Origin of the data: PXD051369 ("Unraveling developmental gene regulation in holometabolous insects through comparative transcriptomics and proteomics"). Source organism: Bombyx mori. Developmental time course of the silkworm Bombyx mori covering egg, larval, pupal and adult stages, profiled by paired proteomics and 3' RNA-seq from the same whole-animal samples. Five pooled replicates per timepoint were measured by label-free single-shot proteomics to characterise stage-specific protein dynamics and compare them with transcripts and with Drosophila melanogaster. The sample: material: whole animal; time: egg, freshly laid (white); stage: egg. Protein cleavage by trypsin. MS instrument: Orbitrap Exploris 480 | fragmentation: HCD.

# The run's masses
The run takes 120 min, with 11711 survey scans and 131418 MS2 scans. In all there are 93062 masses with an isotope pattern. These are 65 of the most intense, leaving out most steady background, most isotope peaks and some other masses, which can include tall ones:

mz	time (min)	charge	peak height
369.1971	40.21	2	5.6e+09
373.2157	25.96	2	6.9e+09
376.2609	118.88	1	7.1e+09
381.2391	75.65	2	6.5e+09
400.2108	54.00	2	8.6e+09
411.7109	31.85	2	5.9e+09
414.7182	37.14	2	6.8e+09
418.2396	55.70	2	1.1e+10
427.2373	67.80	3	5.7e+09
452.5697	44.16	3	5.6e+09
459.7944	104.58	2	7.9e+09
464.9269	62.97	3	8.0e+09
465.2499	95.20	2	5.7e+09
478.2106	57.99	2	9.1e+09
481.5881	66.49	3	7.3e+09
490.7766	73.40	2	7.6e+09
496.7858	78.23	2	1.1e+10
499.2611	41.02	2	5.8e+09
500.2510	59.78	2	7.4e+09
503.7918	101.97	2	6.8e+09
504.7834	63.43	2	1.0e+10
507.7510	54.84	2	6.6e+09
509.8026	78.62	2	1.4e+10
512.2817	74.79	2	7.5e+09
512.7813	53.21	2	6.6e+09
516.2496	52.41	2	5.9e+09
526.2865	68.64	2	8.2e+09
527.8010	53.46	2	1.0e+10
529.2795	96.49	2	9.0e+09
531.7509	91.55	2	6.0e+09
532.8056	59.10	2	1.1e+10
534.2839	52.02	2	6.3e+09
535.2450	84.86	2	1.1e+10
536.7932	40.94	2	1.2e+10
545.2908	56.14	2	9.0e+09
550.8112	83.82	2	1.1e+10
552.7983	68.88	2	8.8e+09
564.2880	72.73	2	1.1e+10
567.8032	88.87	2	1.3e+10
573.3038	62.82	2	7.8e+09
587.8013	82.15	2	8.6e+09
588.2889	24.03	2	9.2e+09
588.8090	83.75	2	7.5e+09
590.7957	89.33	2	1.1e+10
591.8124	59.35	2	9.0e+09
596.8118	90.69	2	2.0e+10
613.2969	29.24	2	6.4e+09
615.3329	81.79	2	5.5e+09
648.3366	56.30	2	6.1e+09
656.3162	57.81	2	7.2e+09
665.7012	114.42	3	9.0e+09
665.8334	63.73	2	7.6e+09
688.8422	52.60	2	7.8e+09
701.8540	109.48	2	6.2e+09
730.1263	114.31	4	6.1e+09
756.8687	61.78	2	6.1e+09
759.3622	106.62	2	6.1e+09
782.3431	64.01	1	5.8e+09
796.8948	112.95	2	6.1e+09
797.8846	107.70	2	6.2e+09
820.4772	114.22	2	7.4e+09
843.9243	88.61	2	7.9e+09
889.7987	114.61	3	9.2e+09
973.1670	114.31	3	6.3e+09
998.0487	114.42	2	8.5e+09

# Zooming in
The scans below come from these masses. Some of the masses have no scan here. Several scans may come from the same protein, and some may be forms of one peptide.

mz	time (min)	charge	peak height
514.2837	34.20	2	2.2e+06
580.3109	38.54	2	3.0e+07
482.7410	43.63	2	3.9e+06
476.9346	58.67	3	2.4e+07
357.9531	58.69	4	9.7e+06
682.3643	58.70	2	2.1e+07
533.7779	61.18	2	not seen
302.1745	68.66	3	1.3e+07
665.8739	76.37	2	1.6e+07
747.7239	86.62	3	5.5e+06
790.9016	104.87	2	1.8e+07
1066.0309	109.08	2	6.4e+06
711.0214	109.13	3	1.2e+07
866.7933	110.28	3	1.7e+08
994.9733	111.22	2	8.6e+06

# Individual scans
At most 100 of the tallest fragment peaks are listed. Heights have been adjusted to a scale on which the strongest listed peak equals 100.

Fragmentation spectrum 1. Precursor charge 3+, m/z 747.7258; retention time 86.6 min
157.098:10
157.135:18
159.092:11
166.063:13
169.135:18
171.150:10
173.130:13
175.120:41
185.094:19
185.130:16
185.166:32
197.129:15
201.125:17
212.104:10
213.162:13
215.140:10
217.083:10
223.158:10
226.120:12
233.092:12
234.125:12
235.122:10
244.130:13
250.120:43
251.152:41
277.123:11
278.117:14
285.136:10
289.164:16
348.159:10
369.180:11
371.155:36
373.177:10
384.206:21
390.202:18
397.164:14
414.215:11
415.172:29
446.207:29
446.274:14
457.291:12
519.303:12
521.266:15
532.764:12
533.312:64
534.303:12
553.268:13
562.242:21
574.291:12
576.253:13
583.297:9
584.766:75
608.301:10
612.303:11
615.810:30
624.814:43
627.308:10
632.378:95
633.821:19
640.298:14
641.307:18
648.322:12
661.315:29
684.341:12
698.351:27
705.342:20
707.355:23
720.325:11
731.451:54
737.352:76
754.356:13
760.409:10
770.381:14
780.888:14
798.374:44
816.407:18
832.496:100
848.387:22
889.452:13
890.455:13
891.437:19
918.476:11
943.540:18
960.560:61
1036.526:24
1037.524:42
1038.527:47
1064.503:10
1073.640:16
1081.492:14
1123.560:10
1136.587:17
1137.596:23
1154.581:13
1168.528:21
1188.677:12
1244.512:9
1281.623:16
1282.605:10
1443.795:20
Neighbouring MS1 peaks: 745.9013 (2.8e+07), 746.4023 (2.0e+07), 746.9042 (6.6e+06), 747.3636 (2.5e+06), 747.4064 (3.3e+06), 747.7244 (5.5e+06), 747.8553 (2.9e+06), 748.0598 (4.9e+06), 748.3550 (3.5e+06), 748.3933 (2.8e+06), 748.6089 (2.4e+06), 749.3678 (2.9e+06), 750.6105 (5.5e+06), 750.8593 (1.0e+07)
Annotation: [(832.496, "y8"), (632.378, "y6"), (584.766, "b10++"), (533.312, "y5"), (960.560, "y9"), (731.451, "y7"), (798.374, "b6"), (250.120, "a2"), (175.120, "y1"), (415.172, "b3"), (661.315, "b5"), (1168.528, "b10"), (562.242, "b4"), (384.206, "int(HFV)"), (705.342, "b12++"), (1443.795, "y14"), (943.540, "y9-NH3"), (641.307, "b11++"), (1073.640, "y10"), (1281.623, "b11"), (521.266, "int(HFVH)"), (278.117, "b2"), (397.164, "b3-H2O"), (446.274, "y4"), (770.381, "a6"), (576.253, "b10-NH3++"), (244.130, "int(VSG)"), (889.452, "b16-H2O++"), (1188.677, "y11"), (226.120, "int(VSG-H2O)"), (612.303, "int(PSADIQ)")]
Candidate peptides:
1. NYHFVHPSADIQTVVSGTIR - 0.99
Protein: Multifunctional fusion protein (101741966, A0A8R1WLM8)

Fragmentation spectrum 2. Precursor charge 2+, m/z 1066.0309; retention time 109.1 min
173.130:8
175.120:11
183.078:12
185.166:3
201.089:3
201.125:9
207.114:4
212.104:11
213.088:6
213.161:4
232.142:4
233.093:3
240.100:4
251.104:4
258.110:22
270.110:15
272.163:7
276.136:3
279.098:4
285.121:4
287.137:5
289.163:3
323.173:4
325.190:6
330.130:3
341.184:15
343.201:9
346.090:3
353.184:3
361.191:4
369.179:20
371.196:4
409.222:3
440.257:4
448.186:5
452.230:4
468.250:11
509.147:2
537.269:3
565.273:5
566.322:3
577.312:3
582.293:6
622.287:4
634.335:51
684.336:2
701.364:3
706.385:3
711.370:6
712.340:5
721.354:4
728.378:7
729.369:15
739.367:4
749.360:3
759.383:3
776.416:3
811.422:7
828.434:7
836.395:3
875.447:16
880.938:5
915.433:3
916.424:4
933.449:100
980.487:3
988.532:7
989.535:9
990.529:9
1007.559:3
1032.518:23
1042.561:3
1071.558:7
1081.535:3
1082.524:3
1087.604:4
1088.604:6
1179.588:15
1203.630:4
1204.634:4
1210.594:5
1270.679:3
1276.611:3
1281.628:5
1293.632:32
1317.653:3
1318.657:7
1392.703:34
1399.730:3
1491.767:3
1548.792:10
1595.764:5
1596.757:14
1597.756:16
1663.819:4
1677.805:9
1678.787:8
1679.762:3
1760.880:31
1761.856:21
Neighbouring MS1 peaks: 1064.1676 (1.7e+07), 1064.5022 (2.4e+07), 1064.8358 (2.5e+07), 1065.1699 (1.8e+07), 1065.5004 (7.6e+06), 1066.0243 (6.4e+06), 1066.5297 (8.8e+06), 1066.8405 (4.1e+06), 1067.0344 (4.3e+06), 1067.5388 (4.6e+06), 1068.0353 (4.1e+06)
Annotation: [(933.449, "y9"), (634.335, "y6"), (1392.703, "y13"), (1293.632, "y12"), (1760.880, "y17"), (1032.518, "y10"), (258.110, "b3"), (369.179, "int(PDGV)"), (1179.588, "y11"), (270.110, "int(PDG)"), (183.078, "b2-H2O"), (468.250, "b5"), (175.120, "y1"), (1548.792, "y15"), (343.201, "a4"), (582.293, "int(PDGVVN)"), (711.370, "a8"), (213.088, "int(PD)"), (880.938, "y17++"), (440.257, "a5"), (1663.819, "y16"), (240.100, "b3-H2O"), (361.191, "int(VNF)"), (232.142, "y2"), (739.367, "b8"), (371.196, "b4"), (916.424, "y9-NH3"), (622.287, "b7-H2O"), (721.354, "b8-H2O"), (836.395, "y8"), (353.184, "b4-H2O"), (1491.767, "y14"), (1081.535, "b11-H2O"), (915.433, "y9-H2O"), (749.360, "y7"), (201.089, "b2"), (1082.524, "b11-NH3"), (1276.611, "y12-NH3"), (577.312, "y5")]
Candidate peptides:
1. EAGLPDGVVNFVPSDGPTFGR - 0.99
Protein: Multifunctional fusion protein (101741966, A0A8R1WLM8)

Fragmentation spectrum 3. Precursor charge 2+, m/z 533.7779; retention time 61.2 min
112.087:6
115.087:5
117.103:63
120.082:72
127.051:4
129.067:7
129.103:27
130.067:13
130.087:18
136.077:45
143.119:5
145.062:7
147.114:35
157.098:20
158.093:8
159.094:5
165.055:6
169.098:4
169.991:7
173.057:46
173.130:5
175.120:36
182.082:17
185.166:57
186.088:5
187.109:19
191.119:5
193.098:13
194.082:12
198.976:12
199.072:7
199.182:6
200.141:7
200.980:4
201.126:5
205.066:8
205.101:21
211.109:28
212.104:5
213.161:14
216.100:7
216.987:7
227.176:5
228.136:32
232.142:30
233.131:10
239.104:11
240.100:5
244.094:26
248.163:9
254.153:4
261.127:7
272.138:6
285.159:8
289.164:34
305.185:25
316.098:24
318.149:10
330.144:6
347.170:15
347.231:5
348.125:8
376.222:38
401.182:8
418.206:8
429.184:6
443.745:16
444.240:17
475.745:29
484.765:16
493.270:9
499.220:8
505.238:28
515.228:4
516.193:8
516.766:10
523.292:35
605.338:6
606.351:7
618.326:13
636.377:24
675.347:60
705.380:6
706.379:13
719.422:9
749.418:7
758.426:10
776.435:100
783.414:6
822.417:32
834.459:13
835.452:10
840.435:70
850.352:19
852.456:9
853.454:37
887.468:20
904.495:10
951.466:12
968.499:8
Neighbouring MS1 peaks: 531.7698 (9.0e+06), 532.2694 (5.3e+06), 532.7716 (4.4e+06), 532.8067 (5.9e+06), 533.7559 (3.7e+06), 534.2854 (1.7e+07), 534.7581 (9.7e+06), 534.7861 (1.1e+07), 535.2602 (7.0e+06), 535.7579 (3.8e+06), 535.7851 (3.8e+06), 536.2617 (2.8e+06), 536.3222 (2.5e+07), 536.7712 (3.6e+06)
Annotation: [(147.114, "y1"), (129.103, "y1-H2O"), (205.101, "a2"), (130.087, "y1-NH3"), (834.459, "y8"), (248.163, "y2"), (493.270, "y5"), (348.125, "b3"), (606.351, "y6")]
Candidate peptides:
1. TMDLIGTSTK - 0.90
Protein: Multifunctional fusion protein (101741966, A0A8R1WLM8)
Probably mixed in: VQGM(ox)LFAGTK, 2+, precursor 534.28. Ions: b2 228.136, b3 285.159, y3 305.185, y4 376.222, y5 523.292, y6 636.377, y7 783.414, y8 840.435, y9 968.499

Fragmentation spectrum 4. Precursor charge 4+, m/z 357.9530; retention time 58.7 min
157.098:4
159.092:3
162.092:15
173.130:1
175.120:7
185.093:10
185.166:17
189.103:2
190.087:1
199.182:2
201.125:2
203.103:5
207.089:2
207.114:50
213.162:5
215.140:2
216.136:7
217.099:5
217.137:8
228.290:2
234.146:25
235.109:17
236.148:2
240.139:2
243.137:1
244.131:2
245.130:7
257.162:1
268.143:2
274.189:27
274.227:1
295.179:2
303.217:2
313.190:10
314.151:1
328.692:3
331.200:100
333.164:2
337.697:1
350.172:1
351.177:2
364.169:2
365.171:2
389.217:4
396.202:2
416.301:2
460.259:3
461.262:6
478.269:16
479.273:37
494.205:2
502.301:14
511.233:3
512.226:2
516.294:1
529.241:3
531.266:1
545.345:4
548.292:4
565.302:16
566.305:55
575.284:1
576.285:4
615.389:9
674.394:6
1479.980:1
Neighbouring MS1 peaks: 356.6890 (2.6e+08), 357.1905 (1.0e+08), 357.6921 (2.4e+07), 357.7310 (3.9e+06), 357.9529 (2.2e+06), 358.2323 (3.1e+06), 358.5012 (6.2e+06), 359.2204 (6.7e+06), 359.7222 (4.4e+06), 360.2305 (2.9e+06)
Annotation: [(175.120, "y1"), (674.394, "y5"), (545.345, "y4"), (511.233, "b4-H2O"), (529.241, "b4"), (328.692, "y5-H2O++"), (303.217, "y2"), (416.301, "y3"), (268.143, "b2-H2O"), (396.202, "b3-H2O"), (337.697, "y5++")]
Candidate peptides:
1. ERQDLIEELKR - 0.90
Protein: Multifunctional fusion protein (101741966, A0A8R1WLM8)

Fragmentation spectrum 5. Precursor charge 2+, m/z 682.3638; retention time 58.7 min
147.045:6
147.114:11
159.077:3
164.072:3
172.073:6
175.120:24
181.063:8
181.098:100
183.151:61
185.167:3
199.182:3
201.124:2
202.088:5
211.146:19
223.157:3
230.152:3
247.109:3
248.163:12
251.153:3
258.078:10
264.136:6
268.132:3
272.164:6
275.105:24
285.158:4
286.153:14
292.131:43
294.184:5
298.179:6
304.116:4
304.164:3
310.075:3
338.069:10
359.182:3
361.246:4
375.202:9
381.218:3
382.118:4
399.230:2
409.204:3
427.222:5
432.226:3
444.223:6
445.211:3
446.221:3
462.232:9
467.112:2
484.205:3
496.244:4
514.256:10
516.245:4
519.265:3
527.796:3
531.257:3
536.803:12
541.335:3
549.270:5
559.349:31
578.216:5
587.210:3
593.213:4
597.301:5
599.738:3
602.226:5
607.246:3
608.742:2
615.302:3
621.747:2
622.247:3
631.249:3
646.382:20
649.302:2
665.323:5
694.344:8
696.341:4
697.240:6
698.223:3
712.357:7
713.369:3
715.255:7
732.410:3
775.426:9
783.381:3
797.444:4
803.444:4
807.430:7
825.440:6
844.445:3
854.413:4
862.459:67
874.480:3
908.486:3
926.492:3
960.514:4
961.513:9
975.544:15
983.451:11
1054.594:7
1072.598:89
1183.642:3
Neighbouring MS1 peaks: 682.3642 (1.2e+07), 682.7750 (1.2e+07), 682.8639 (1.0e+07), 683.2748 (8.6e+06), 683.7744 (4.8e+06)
Annotation: [(1072.598, "y10"), (862.459, "y8"), (292.131, "b2"), (559.349, "y5"), (275.105, "b2-NH3"), (646.382, "y6"), (975.544, "y9"), (536.803, "y10++"), (248.163, "y2"), (147.114, "y1"), (514.256, "int(PISES)"), (775.426, "y7"), (1054.594, "y10-H2O"), (298.179, "int(PIS)"), (264.136, "a2"), (427.222, "int(PISE)"), (361.246, "y3"), (304.116, "int(SES)"), (541.335, "y5-H2O"), (230.152, "y2-H2O"), (844.445, "y8-H2O"), (527.796, "y10-H2O++"), (399.230, "int(SPTI)")]
Candidate peptides:
1. YQPISESPTITK - 0.99
Protein: Multifunctional fusion protein (101741966, A0A8R1WLM8)

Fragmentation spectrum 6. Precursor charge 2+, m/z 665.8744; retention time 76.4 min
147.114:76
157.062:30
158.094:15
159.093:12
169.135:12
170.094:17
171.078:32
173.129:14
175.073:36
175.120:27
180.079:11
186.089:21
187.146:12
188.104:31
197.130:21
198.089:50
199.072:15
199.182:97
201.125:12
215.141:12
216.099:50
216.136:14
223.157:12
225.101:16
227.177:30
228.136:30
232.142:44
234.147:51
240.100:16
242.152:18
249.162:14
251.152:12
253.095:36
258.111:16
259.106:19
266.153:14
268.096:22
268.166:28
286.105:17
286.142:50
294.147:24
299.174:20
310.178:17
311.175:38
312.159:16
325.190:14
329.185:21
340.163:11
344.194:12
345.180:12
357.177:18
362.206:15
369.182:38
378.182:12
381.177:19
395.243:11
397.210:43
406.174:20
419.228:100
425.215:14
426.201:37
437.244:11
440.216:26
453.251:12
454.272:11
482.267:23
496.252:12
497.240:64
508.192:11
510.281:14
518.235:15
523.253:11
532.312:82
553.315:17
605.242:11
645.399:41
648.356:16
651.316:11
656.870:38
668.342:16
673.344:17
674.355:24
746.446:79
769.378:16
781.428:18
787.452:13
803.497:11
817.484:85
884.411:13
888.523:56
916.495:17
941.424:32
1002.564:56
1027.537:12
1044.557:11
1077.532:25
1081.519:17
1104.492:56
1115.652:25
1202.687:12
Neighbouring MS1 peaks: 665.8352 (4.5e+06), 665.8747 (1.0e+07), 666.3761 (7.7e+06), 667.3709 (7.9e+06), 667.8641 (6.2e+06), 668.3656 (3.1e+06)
Annotation: [(419.228, "y4"), (199.182, "int(IL-CO)"), (817.484, "y8"), (532.312, "y5"), (746.446, "y7"), (147.114, "y1"), (497.240, "b5-NH3"), (888.523, "y9"), (1002.564, "y10"), (234.147, "y2"), (198.089, "b2-H2O"), (216.099, "b2"), (645.399, "y6"), (311.175, "b3-H2O"), (656.870, "prec-H2O++"), (426.201, "b4-NH3"), (188.104, "a2"), (227.177, "int(IL)"), (228.136, "int(LN)"), (1115.652, "y11"), (197.130, "int(TI-H2O)"), (186.089, "int(NA)"), (329.185, "b3"), (299.174, "int(LNA)"), (781.428, "b8-H2O"), (668.342, "b7-H2O"), (312.159, "b3-NH3"), (362.206, "y3"), (199.072, "b2-NH3"), (158.094, "int(NA-CO)"), (173.129, "int(SL-CO)"), (425.215, "b4-H2O"), (216.136, "y2-H2O"), (215.141, "int(TI)"), (1202.687, "y12"), (187.146, "int(TI-CO)"), (345.180, "y3-NH3"), (496.252, "b5-H2O"), (201.125, "int(SL)"), (344.194, "y3-H2O")]
Candidate peptides:
1. QSLNAATILGQSK - 0.99
Protein: Multifunctional fusion protein (101741966, A0A8R1WLM8)

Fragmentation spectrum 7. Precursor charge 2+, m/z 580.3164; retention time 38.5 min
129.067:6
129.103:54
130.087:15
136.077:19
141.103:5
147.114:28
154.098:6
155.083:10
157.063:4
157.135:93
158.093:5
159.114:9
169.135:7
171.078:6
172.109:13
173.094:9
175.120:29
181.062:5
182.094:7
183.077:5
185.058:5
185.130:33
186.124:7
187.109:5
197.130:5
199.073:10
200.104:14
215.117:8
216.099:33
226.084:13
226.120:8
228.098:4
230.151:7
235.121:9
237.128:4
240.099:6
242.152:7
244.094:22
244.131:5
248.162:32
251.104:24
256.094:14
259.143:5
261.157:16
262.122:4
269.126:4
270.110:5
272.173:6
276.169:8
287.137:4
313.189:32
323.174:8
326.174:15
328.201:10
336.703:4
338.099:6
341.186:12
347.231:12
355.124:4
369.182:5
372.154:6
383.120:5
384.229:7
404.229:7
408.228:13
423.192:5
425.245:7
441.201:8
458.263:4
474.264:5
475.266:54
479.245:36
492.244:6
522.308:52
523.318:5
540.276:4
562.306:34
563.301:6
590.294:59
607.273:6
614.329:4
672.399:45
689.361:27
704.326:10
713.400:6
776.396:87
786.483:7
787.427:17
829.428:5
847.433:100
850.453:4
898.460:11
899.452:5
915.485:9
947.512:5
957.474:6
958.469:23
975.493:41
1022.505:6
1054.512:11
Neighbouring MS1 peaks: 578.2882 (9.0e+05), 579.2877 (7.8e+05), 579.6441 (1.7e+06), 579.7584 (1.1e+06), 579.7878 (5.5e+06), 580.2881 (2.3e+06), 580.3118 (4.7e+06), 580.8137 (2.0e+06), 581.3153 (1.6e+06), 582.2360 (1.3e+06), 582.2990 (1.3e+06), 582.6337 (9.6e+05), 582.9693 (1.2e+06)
Annotation: [(847.433, "y8"), (157.135, "a2"), (776.396, "y7"), (590.294, "y5"), (475.266, "y4"), (975.493, "y9"), (479.245, "y9-H2O++"), (185.130, "b2"), (313.189, "b3"), (175.120, "y1"), (689.361, "y6"), (958.469, "y9-NH3"), (200.104, "int(QA)"), (172.109, "int(QA-CO)"), (159.114, "int(SV-CO)"), (276.169, "y2"), (404.229, "y3"), (242.152, "int(IQ)"), (384.229, "b4"), (957.474, "y9-H2O"), (158.093, "y1-NH3"), (187.109, "int(SV)"), (829.428, "y8-H2O"), (259.143, "y2-NH3"), (287.137, "y5-NH3++")]
Candidate peptides:
1. AIQASVDAQTR - 0.90
Protein: Multifunctional fusion protein (101741966, A0A8R1WLM8)

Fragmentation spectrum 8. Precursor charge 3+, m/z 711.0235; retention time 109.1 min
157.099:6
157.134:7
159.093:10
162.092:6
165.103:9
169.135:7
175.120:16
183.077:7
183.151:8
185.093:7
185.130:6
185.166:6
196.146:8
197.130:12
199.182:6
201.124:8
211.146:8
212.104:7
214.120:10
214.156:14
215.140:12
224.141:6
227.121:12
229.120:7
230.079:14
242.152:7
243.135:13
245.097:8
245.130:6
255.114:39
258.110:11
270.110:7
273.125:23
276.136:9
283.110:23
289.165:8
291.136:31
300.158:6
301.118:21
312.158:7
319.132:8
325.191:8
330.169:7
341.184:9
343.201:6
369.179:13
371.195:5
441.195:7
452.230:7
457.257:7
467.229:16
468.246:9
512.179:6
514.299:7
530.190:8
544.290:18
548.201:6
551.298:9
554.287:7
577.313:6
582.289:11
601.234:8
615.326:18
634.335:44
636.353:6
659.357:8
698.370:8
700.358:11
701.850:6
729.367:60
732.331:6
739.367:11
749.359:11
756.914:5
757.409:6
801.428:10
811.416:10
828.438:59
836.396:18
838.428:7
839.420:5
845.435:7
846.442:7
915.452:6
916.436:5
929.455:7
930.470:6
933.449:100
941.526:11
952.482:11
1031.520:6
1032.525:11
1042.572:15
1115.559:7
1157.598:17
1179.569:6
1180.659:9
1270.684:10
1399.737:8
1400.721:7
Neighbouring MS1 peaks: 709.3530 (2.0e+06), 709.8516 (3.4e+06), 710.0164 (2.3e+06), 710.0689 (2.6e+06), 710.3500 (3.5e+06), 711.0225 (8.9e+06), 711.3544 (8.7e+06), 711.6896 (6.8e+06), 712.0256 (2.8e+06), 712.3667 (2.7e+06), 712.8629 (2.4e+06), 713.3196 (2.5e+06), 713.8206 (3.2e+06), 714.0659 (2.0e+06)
Same neutral mass as scan 2, in a different charge state and at about the same time. Shared peaks include scan 2's b8, y1, y5, y6, y7, y8, y9 and y10.
Annotation: [(933.449, "y9"), (634.335, "y6"), (836.396, "y8"), (175.120, "y1"), (467.229, "y9++"), (369.179, "int(PDGV)"), (749.359, "y7"), (952.482, "b10"), (258.110, "b3"), (739.367, "b8"), (582.289, "int(PDGVVN)"), (1032.525, "y10"), (468.246, "b5"), (183.077, "b2-H2O"), (242.152, "int(AGL)"), (270.110, "int(PDG)"), (577.313, "y5"), (732.331, "y7-NH3"), (343.201, "a4"), (371.195, "b4")]
Candidate peptides:
1. EAGLPDGVVNFVPSDGPTFGR - 0.99
Protein: Multifunctional fusion protein (101741966, A0A8R1WLM8)

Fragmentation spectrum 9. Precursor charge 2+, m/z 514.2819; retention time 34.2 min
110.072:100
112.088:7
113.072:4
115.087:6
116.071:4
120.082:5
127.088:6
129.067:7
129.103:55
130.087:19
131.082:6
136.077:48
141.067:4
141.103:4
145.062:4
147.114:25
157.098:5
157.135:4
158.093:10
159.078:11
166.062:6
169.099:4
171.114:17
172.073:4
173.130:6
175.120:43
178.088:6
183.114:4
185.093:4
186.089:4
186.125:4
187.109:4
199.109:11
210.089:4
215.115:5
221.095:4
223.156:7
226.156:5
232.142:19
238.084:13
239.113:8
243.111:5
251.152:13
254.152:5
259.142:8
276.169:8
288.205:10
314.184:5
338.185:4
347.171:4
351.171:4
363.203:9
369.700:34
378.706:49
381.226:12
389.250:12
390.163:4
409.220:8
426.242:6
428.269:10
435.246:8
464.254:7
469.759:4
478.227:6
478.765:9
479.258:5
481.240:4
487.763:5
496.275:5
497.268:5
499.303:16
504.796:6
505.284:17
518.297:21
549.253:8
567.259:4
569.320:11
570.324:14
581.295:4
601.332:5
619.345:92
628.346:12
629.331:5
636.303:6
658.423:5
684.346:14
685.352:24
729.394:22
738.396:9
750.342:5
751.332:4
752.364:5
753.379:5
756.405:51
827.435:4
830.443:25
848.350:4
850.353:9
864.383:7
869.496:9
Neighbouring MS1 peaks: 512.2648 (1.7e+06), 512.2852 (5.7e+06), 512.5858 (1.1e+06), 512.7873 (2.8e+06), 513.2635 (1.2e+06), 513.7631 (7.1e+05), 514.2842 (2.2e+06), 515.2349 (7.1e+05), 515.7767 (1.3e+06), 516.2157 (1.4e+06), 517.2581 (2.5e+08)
Annotation: [(110.072, "imm. H"), (619.345, "y5"), (756.405, "y6"), (378.706, "y6++"), (175.120, "y1"), (369.700, "y6-H2O++"), (518.297, "y4"), (251.152, "int(LH)"), (381.226, "a4"), (389.250, "y3"), (159.078, "b2"), (158.093, "y1-NH3"), (738.396, "y6-H2O"), (478.765, "y8++"), (869.496, "y7"), (276.169, "y2"), (435.246, "y7++"), (409.220, "b4"), (259.142, "y2-NH3"), (223.156, "int(LH-CO)"), (112.088, "imm. R-NH3"), (131.082, "a2"), (426.242, "y7-H2O++"), (601.332, "y5-H2O"), (254.152, "b3-H2O"), (469.759, "y8-H2O++"), (338.185, "int(SLH)"), (141.067, "b2-H2O")]
Candidate peptides:
1. ASLHTEITR - 0.99
Protein: Sulfhydryl oxidase (A0A8R2R4L4)

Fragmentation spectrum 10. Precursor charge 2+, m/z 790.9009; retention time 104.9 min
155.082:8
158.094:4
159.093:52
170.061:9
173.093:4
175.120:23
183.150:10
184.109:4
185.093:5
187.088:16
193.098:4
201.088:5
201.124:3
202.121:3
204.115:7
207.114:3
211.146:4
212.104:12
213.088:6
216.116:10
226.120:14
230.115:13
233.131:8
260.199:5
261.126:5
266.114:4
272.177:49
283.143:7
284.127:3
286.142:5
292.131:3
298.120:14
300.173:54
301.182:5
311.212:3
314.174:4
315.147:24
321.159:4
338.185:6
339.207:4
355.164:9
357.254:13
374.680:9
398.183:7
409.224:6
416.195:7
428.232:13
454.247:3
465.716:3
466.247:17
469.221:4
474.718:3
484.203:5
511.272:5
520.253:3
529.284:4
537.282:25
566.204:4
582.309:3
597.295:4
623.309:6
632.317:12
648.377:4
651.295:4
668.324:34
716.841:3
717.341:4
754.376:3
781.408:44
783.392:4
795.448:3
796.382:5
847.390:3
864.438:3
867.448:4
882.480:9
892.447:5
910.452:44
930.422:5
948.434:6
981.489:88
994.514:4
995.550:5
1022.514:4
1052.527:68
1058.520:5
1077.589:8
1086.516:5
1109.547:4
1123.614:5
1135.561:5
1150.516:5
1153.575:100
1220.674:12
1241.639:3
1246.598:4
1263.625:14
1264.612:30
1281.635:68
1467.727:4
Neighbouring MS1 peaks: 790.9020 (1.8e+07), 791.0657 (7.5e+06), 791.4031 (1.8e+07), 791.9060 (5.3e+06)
Annotation: [(1153.575, "y11"), (981.489, "y9"), (1052.527, "y10"), (1281.635, "y12"), (300.173, "b2"), (159.093, "imm. W"), (272.177, "a2"), (910.452, "y8"), (781.408, "y7"), (668.324, "y6"), (1264.612, "y12-NH3"), (537.282, "y5"), (315.147, "int(WQ)"), (175.120, "y1"), (466.247, "y4"), (1263.625, "y12-H2O"), (428.232, "b3"), (230.115, "int(QT)"), (212.104, "int(QT-H2O)"), (632.317, "y12-H2O++"), (155.082, "int(TA-H2O)"), (398.183, "int(WQT-H2O)"), (416.195, "int(WQT)"), (338.185, "y2"), (409.224, "y3"), (511.272, "b4-H2O"), (1135.561, "y11-H2O"), (201.088, "int(AE)"), (892.447, "y8-H2O"), (321.159, "y2-NH3"), (529.284, "b4"), (158.094, "y1-NH3"), (173.093, "int(TA)"), (1467.727, "y13"), (651.295, "y6-NH3"), (314.174, "int(AEL)"), (582.309, "b5-H2O"), (202.121, "int(QT-CO)"), (292.131, "int(GAY)"), (520.253, "y5-NH3")]
Candidate peptides:
1. IWQTAAELMAGAYR - 0.99
Protein: Multifunctional fusion protein (101741966, A0A8R1WLM8)

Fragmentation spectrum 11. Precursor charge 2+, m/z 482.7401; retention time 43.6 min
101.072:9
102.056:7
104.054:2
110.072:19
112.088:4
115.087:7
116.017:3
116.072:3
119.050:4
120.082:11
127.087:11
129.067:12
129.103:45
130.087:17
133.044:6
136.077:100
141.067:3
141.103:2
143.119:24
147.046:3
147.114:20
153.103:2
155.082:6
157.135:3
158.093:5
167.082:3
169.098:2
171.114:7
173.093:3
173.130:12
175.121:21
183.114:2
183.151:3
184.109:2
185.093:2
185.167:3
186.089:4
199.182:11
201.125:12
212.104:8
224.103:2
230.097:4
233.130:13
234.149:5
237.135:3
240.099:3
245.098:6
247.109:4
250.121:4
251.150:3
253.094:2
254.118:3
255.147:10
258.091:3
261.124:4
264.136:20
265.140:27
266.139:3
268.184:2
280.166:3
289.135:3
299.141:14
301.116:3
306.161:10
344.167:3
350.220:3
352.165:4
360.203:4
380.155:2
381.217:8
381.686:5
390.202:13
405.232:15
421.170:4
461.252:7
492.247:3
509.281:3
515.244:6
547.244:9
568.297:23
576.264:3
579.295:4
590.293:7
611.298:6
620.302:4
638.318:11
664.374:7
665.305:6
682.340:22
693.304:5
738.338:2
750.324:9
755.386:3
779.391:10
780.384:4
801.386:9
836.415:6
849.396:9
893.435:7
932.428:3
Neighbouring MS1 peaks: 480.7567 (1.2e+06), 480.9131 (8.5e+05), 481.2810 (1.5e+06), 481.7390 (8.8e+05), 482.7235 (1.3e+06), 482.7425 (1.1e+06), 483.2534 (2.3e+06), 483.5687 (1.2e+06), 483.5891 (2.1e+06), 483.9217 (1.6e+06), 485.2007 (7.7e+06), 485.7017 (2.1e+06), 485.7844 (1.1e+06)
Annotation: [(136.077, "imm. Y"), (568.297, "y4"), (682.340, "y5"), (175.121, "y1"), (405.232, "y3"), (390.202, "y6++"), (129.067, "b2"), (306.161, "y2"), (779.391, "y6"), (101.072, "a2"), (212.104, "int(GGP)"), (893.435, "y8"), (836.415, "y7"), (665.305, "y5-NH3"), (381.686, "y6-NH3++"), (158.093, "a3"), (112.088, "imm. R-NH3"), (186.089, "b3"), (289.135, "y2-NH3"), (380.155, "b5-NH3"), (104.054, "imm. M")]
Candidate peptides:
1. AGGPNYVMR - 0.99
Protein: Multifunctional fusion protein (101741966, A0A8R1WLM8)

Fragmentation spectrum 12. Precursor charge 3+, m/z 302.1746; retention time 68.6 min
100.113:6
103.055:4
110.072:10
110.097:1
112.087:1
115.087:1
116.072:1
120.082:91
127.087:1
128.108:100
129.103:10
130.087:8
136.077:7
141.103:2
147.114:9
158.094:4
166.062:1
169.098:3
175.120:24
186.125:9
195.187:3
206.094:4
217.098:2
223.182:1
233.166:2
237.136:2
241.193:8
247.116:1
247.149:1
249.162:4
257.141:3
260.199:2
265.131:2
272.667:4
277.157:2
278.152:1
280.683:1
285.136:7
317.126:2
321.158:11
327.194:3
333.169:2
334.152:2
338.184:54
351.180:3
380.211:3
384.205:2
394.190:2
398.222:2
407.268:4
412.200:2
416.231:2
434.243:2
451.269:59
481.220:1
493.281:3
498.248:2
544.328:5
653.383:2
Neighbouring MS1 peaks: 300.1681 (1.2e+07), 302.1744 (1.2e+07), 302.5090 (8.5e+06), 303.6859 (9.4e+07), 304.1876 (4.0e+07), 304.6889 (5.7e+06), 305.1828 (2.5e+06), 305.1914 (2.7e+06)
Annotation: [(120.082, "imm. F"), (110.072, "imm. H"), (129.103, "y1-H2O"), (147.114, "y1"), (130.087, "y1-NH3"), (544.328, "y4"), (407.268, "y3"), (272.667, "y4++"), (351.180, "int(NVH)"), (260.199, "y2"), (384.205, "int(VHF)"), (398.222, "int(HFL)"), (498.248, "b4"), (481.220, "b4-NH3")]
Candidate peptides:
1. FNVHFLK - 0.98
Protein: Multifunctional fusion protein (101741966, A0A8R1WLM8)

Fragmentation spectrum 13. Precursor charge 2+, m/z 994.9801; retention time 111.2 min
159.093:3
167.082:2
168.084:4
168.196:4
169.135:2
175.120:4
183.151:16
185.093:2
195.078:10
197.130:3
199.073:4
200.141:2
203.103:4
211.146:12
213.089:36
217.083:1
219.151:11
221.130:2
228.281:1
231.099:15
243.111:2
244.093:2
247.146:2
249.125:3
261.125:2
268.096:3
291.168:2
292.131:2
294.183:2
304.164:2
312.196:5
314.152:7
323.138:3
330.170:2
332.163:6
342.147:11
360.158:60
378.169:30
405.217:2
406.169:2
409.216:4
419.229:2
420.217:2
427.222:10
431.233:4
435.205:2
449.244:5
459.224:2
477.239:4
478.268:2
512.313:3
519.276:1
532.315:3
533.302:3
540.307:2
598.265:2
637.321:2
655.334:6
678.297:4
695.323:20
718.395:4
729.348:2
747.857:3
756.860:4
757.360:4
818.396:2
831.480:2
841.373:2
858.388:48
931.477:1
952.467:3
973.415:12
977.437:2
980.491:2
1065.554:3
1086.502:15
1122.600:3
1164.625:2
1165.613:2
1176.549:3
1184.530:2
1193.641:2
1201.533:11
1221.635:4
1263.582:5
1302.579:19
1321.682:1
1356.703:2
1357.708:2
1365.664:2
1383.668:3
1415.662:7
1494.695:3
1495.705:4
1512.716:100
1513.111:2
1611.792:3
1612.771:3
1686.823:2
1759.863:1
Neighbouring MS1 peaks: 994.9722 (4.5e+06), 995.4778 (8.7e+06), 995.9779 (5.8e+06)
Annotation: [(1512.716, "y12"), (360.158, "b3-H2O"), (858.388, "y6"), (213.089, "b2-H2O"), (378.169, "b3"), (695.323, "y5"), (1302.579, "y10"), (183.151, "int(PL-CO)"), (231.099, "b2"), (1086.502, "y8"), (973.415, "y7"), (211.146, "int(PL)"), (219.151, "int(FV-CO)"), (1201.533, "y9"), (427.222, "int(PLTD)"), (1415.662, "y11"), (655.334, "int(PLTDID)"), (449.244, "a4"), (312.196, "int(PLT)"), (757.360, "y12++ isotope"), (477.239, "b4"), (199.073, "int(TD-H2O)"), (1495.705, "y12-H2O isotope"), (756.860, "y12++"), (203.103, "a2"), (678.297, "y5-NH3"), (1611.792, "y13"), (249.125, "int(TF)"), (197.130, "int(VP)"), (747.857, "y12-H2O++"), (1494.695, "y12-H2O"), (540.307, "int(PLTDI)"), (304.164, "y2"), (221.130, "int(TF-CO)"), (459.224, "b4-H2O"), (598.265, "y4"), (294.183, "int(PLT-H2O)"), (169.135, "int(VP-CO)"), (330.170, "int(LTD)"), (247.146, "int(FV)"), (435.205, "y3"), (261.125, "int(YP)"), (217.083, "int(TD)")]
Candidate peptides:
1. ETFVPLTDIDYPYMRE - 0.90
Protein: Multifunctional fusion protein (101741966, A0A8R1WLM8)

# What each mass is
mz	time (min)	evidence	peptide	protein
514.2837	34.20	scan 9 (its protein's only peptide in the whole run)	ASLHTEITR	Sulfhydryl oxidase (A0A8R2R4L4) (rests on one peptide)
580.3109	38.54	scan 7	AIQASVDAQTR	Multifunctional fusion protein (A0A8R1WLM8)
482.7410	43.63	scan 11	AGGPNYVMR	Multifunctional fusion protein (A0A8R1WLM8)
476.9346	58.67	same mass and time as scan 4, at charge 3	ERQDLIEELKR	Multifunctional fusion protein (A0A8R1WLM8)
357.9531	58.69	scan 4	ERQDLIEELKR	Multifunctional fusion protein (A0A8R1WLM8)
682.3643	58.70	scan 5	YQPISESPTITK	Multifunctional fusion protein (A0A8R1WLM8)
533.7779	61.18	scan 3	TMDLIGTSTK	Multifunctional fusion protein (A0A8R1WLM8)
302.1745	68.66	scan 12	FNVHFLK	Multifunctional fusion protein (A0A8R1WLM8)
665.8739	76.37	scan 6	QSLNAATILGQSK	Multifunctional fusion protein (A0A8R1WLM8)
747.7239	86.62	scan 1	NYHFVHPSADIQTVVSGTIR	Multifunctional fusion protein (A0A8R1WLM8)
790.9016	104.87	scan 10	IWQTAAELMAGAYR	Multifunctional fusion protein (A0A8R1WLM8)
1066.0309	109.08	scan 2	EAGLPDGVVNFVPSDGPTFGR	Multifunctional fusion protein (A0A8R1WLM8)
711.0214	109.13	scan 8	EAGLPDGVVNFVPSDGPTFGR	Multifunctional fusion protein (A0A8R1WLM8)
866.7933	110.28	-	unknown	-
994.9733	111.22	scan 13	ETFVPLTDIDYPYMRE	Multifunctional fusion protein (A0A8R1WLM8)

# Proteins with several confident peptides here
- Scans 1, 2, 3, 4, 5, 6, 7, 8, 10, 11, 12 and 13: 11 peptides of Multifunctional fusion protein (101741966, A0A8R1WLM8). These scans cover residues 46-56, 105-115, 127-153, 172-178, 183-194, 253-273, 321-340, 467-476, 533-541 and 550-565 of its 565 residues.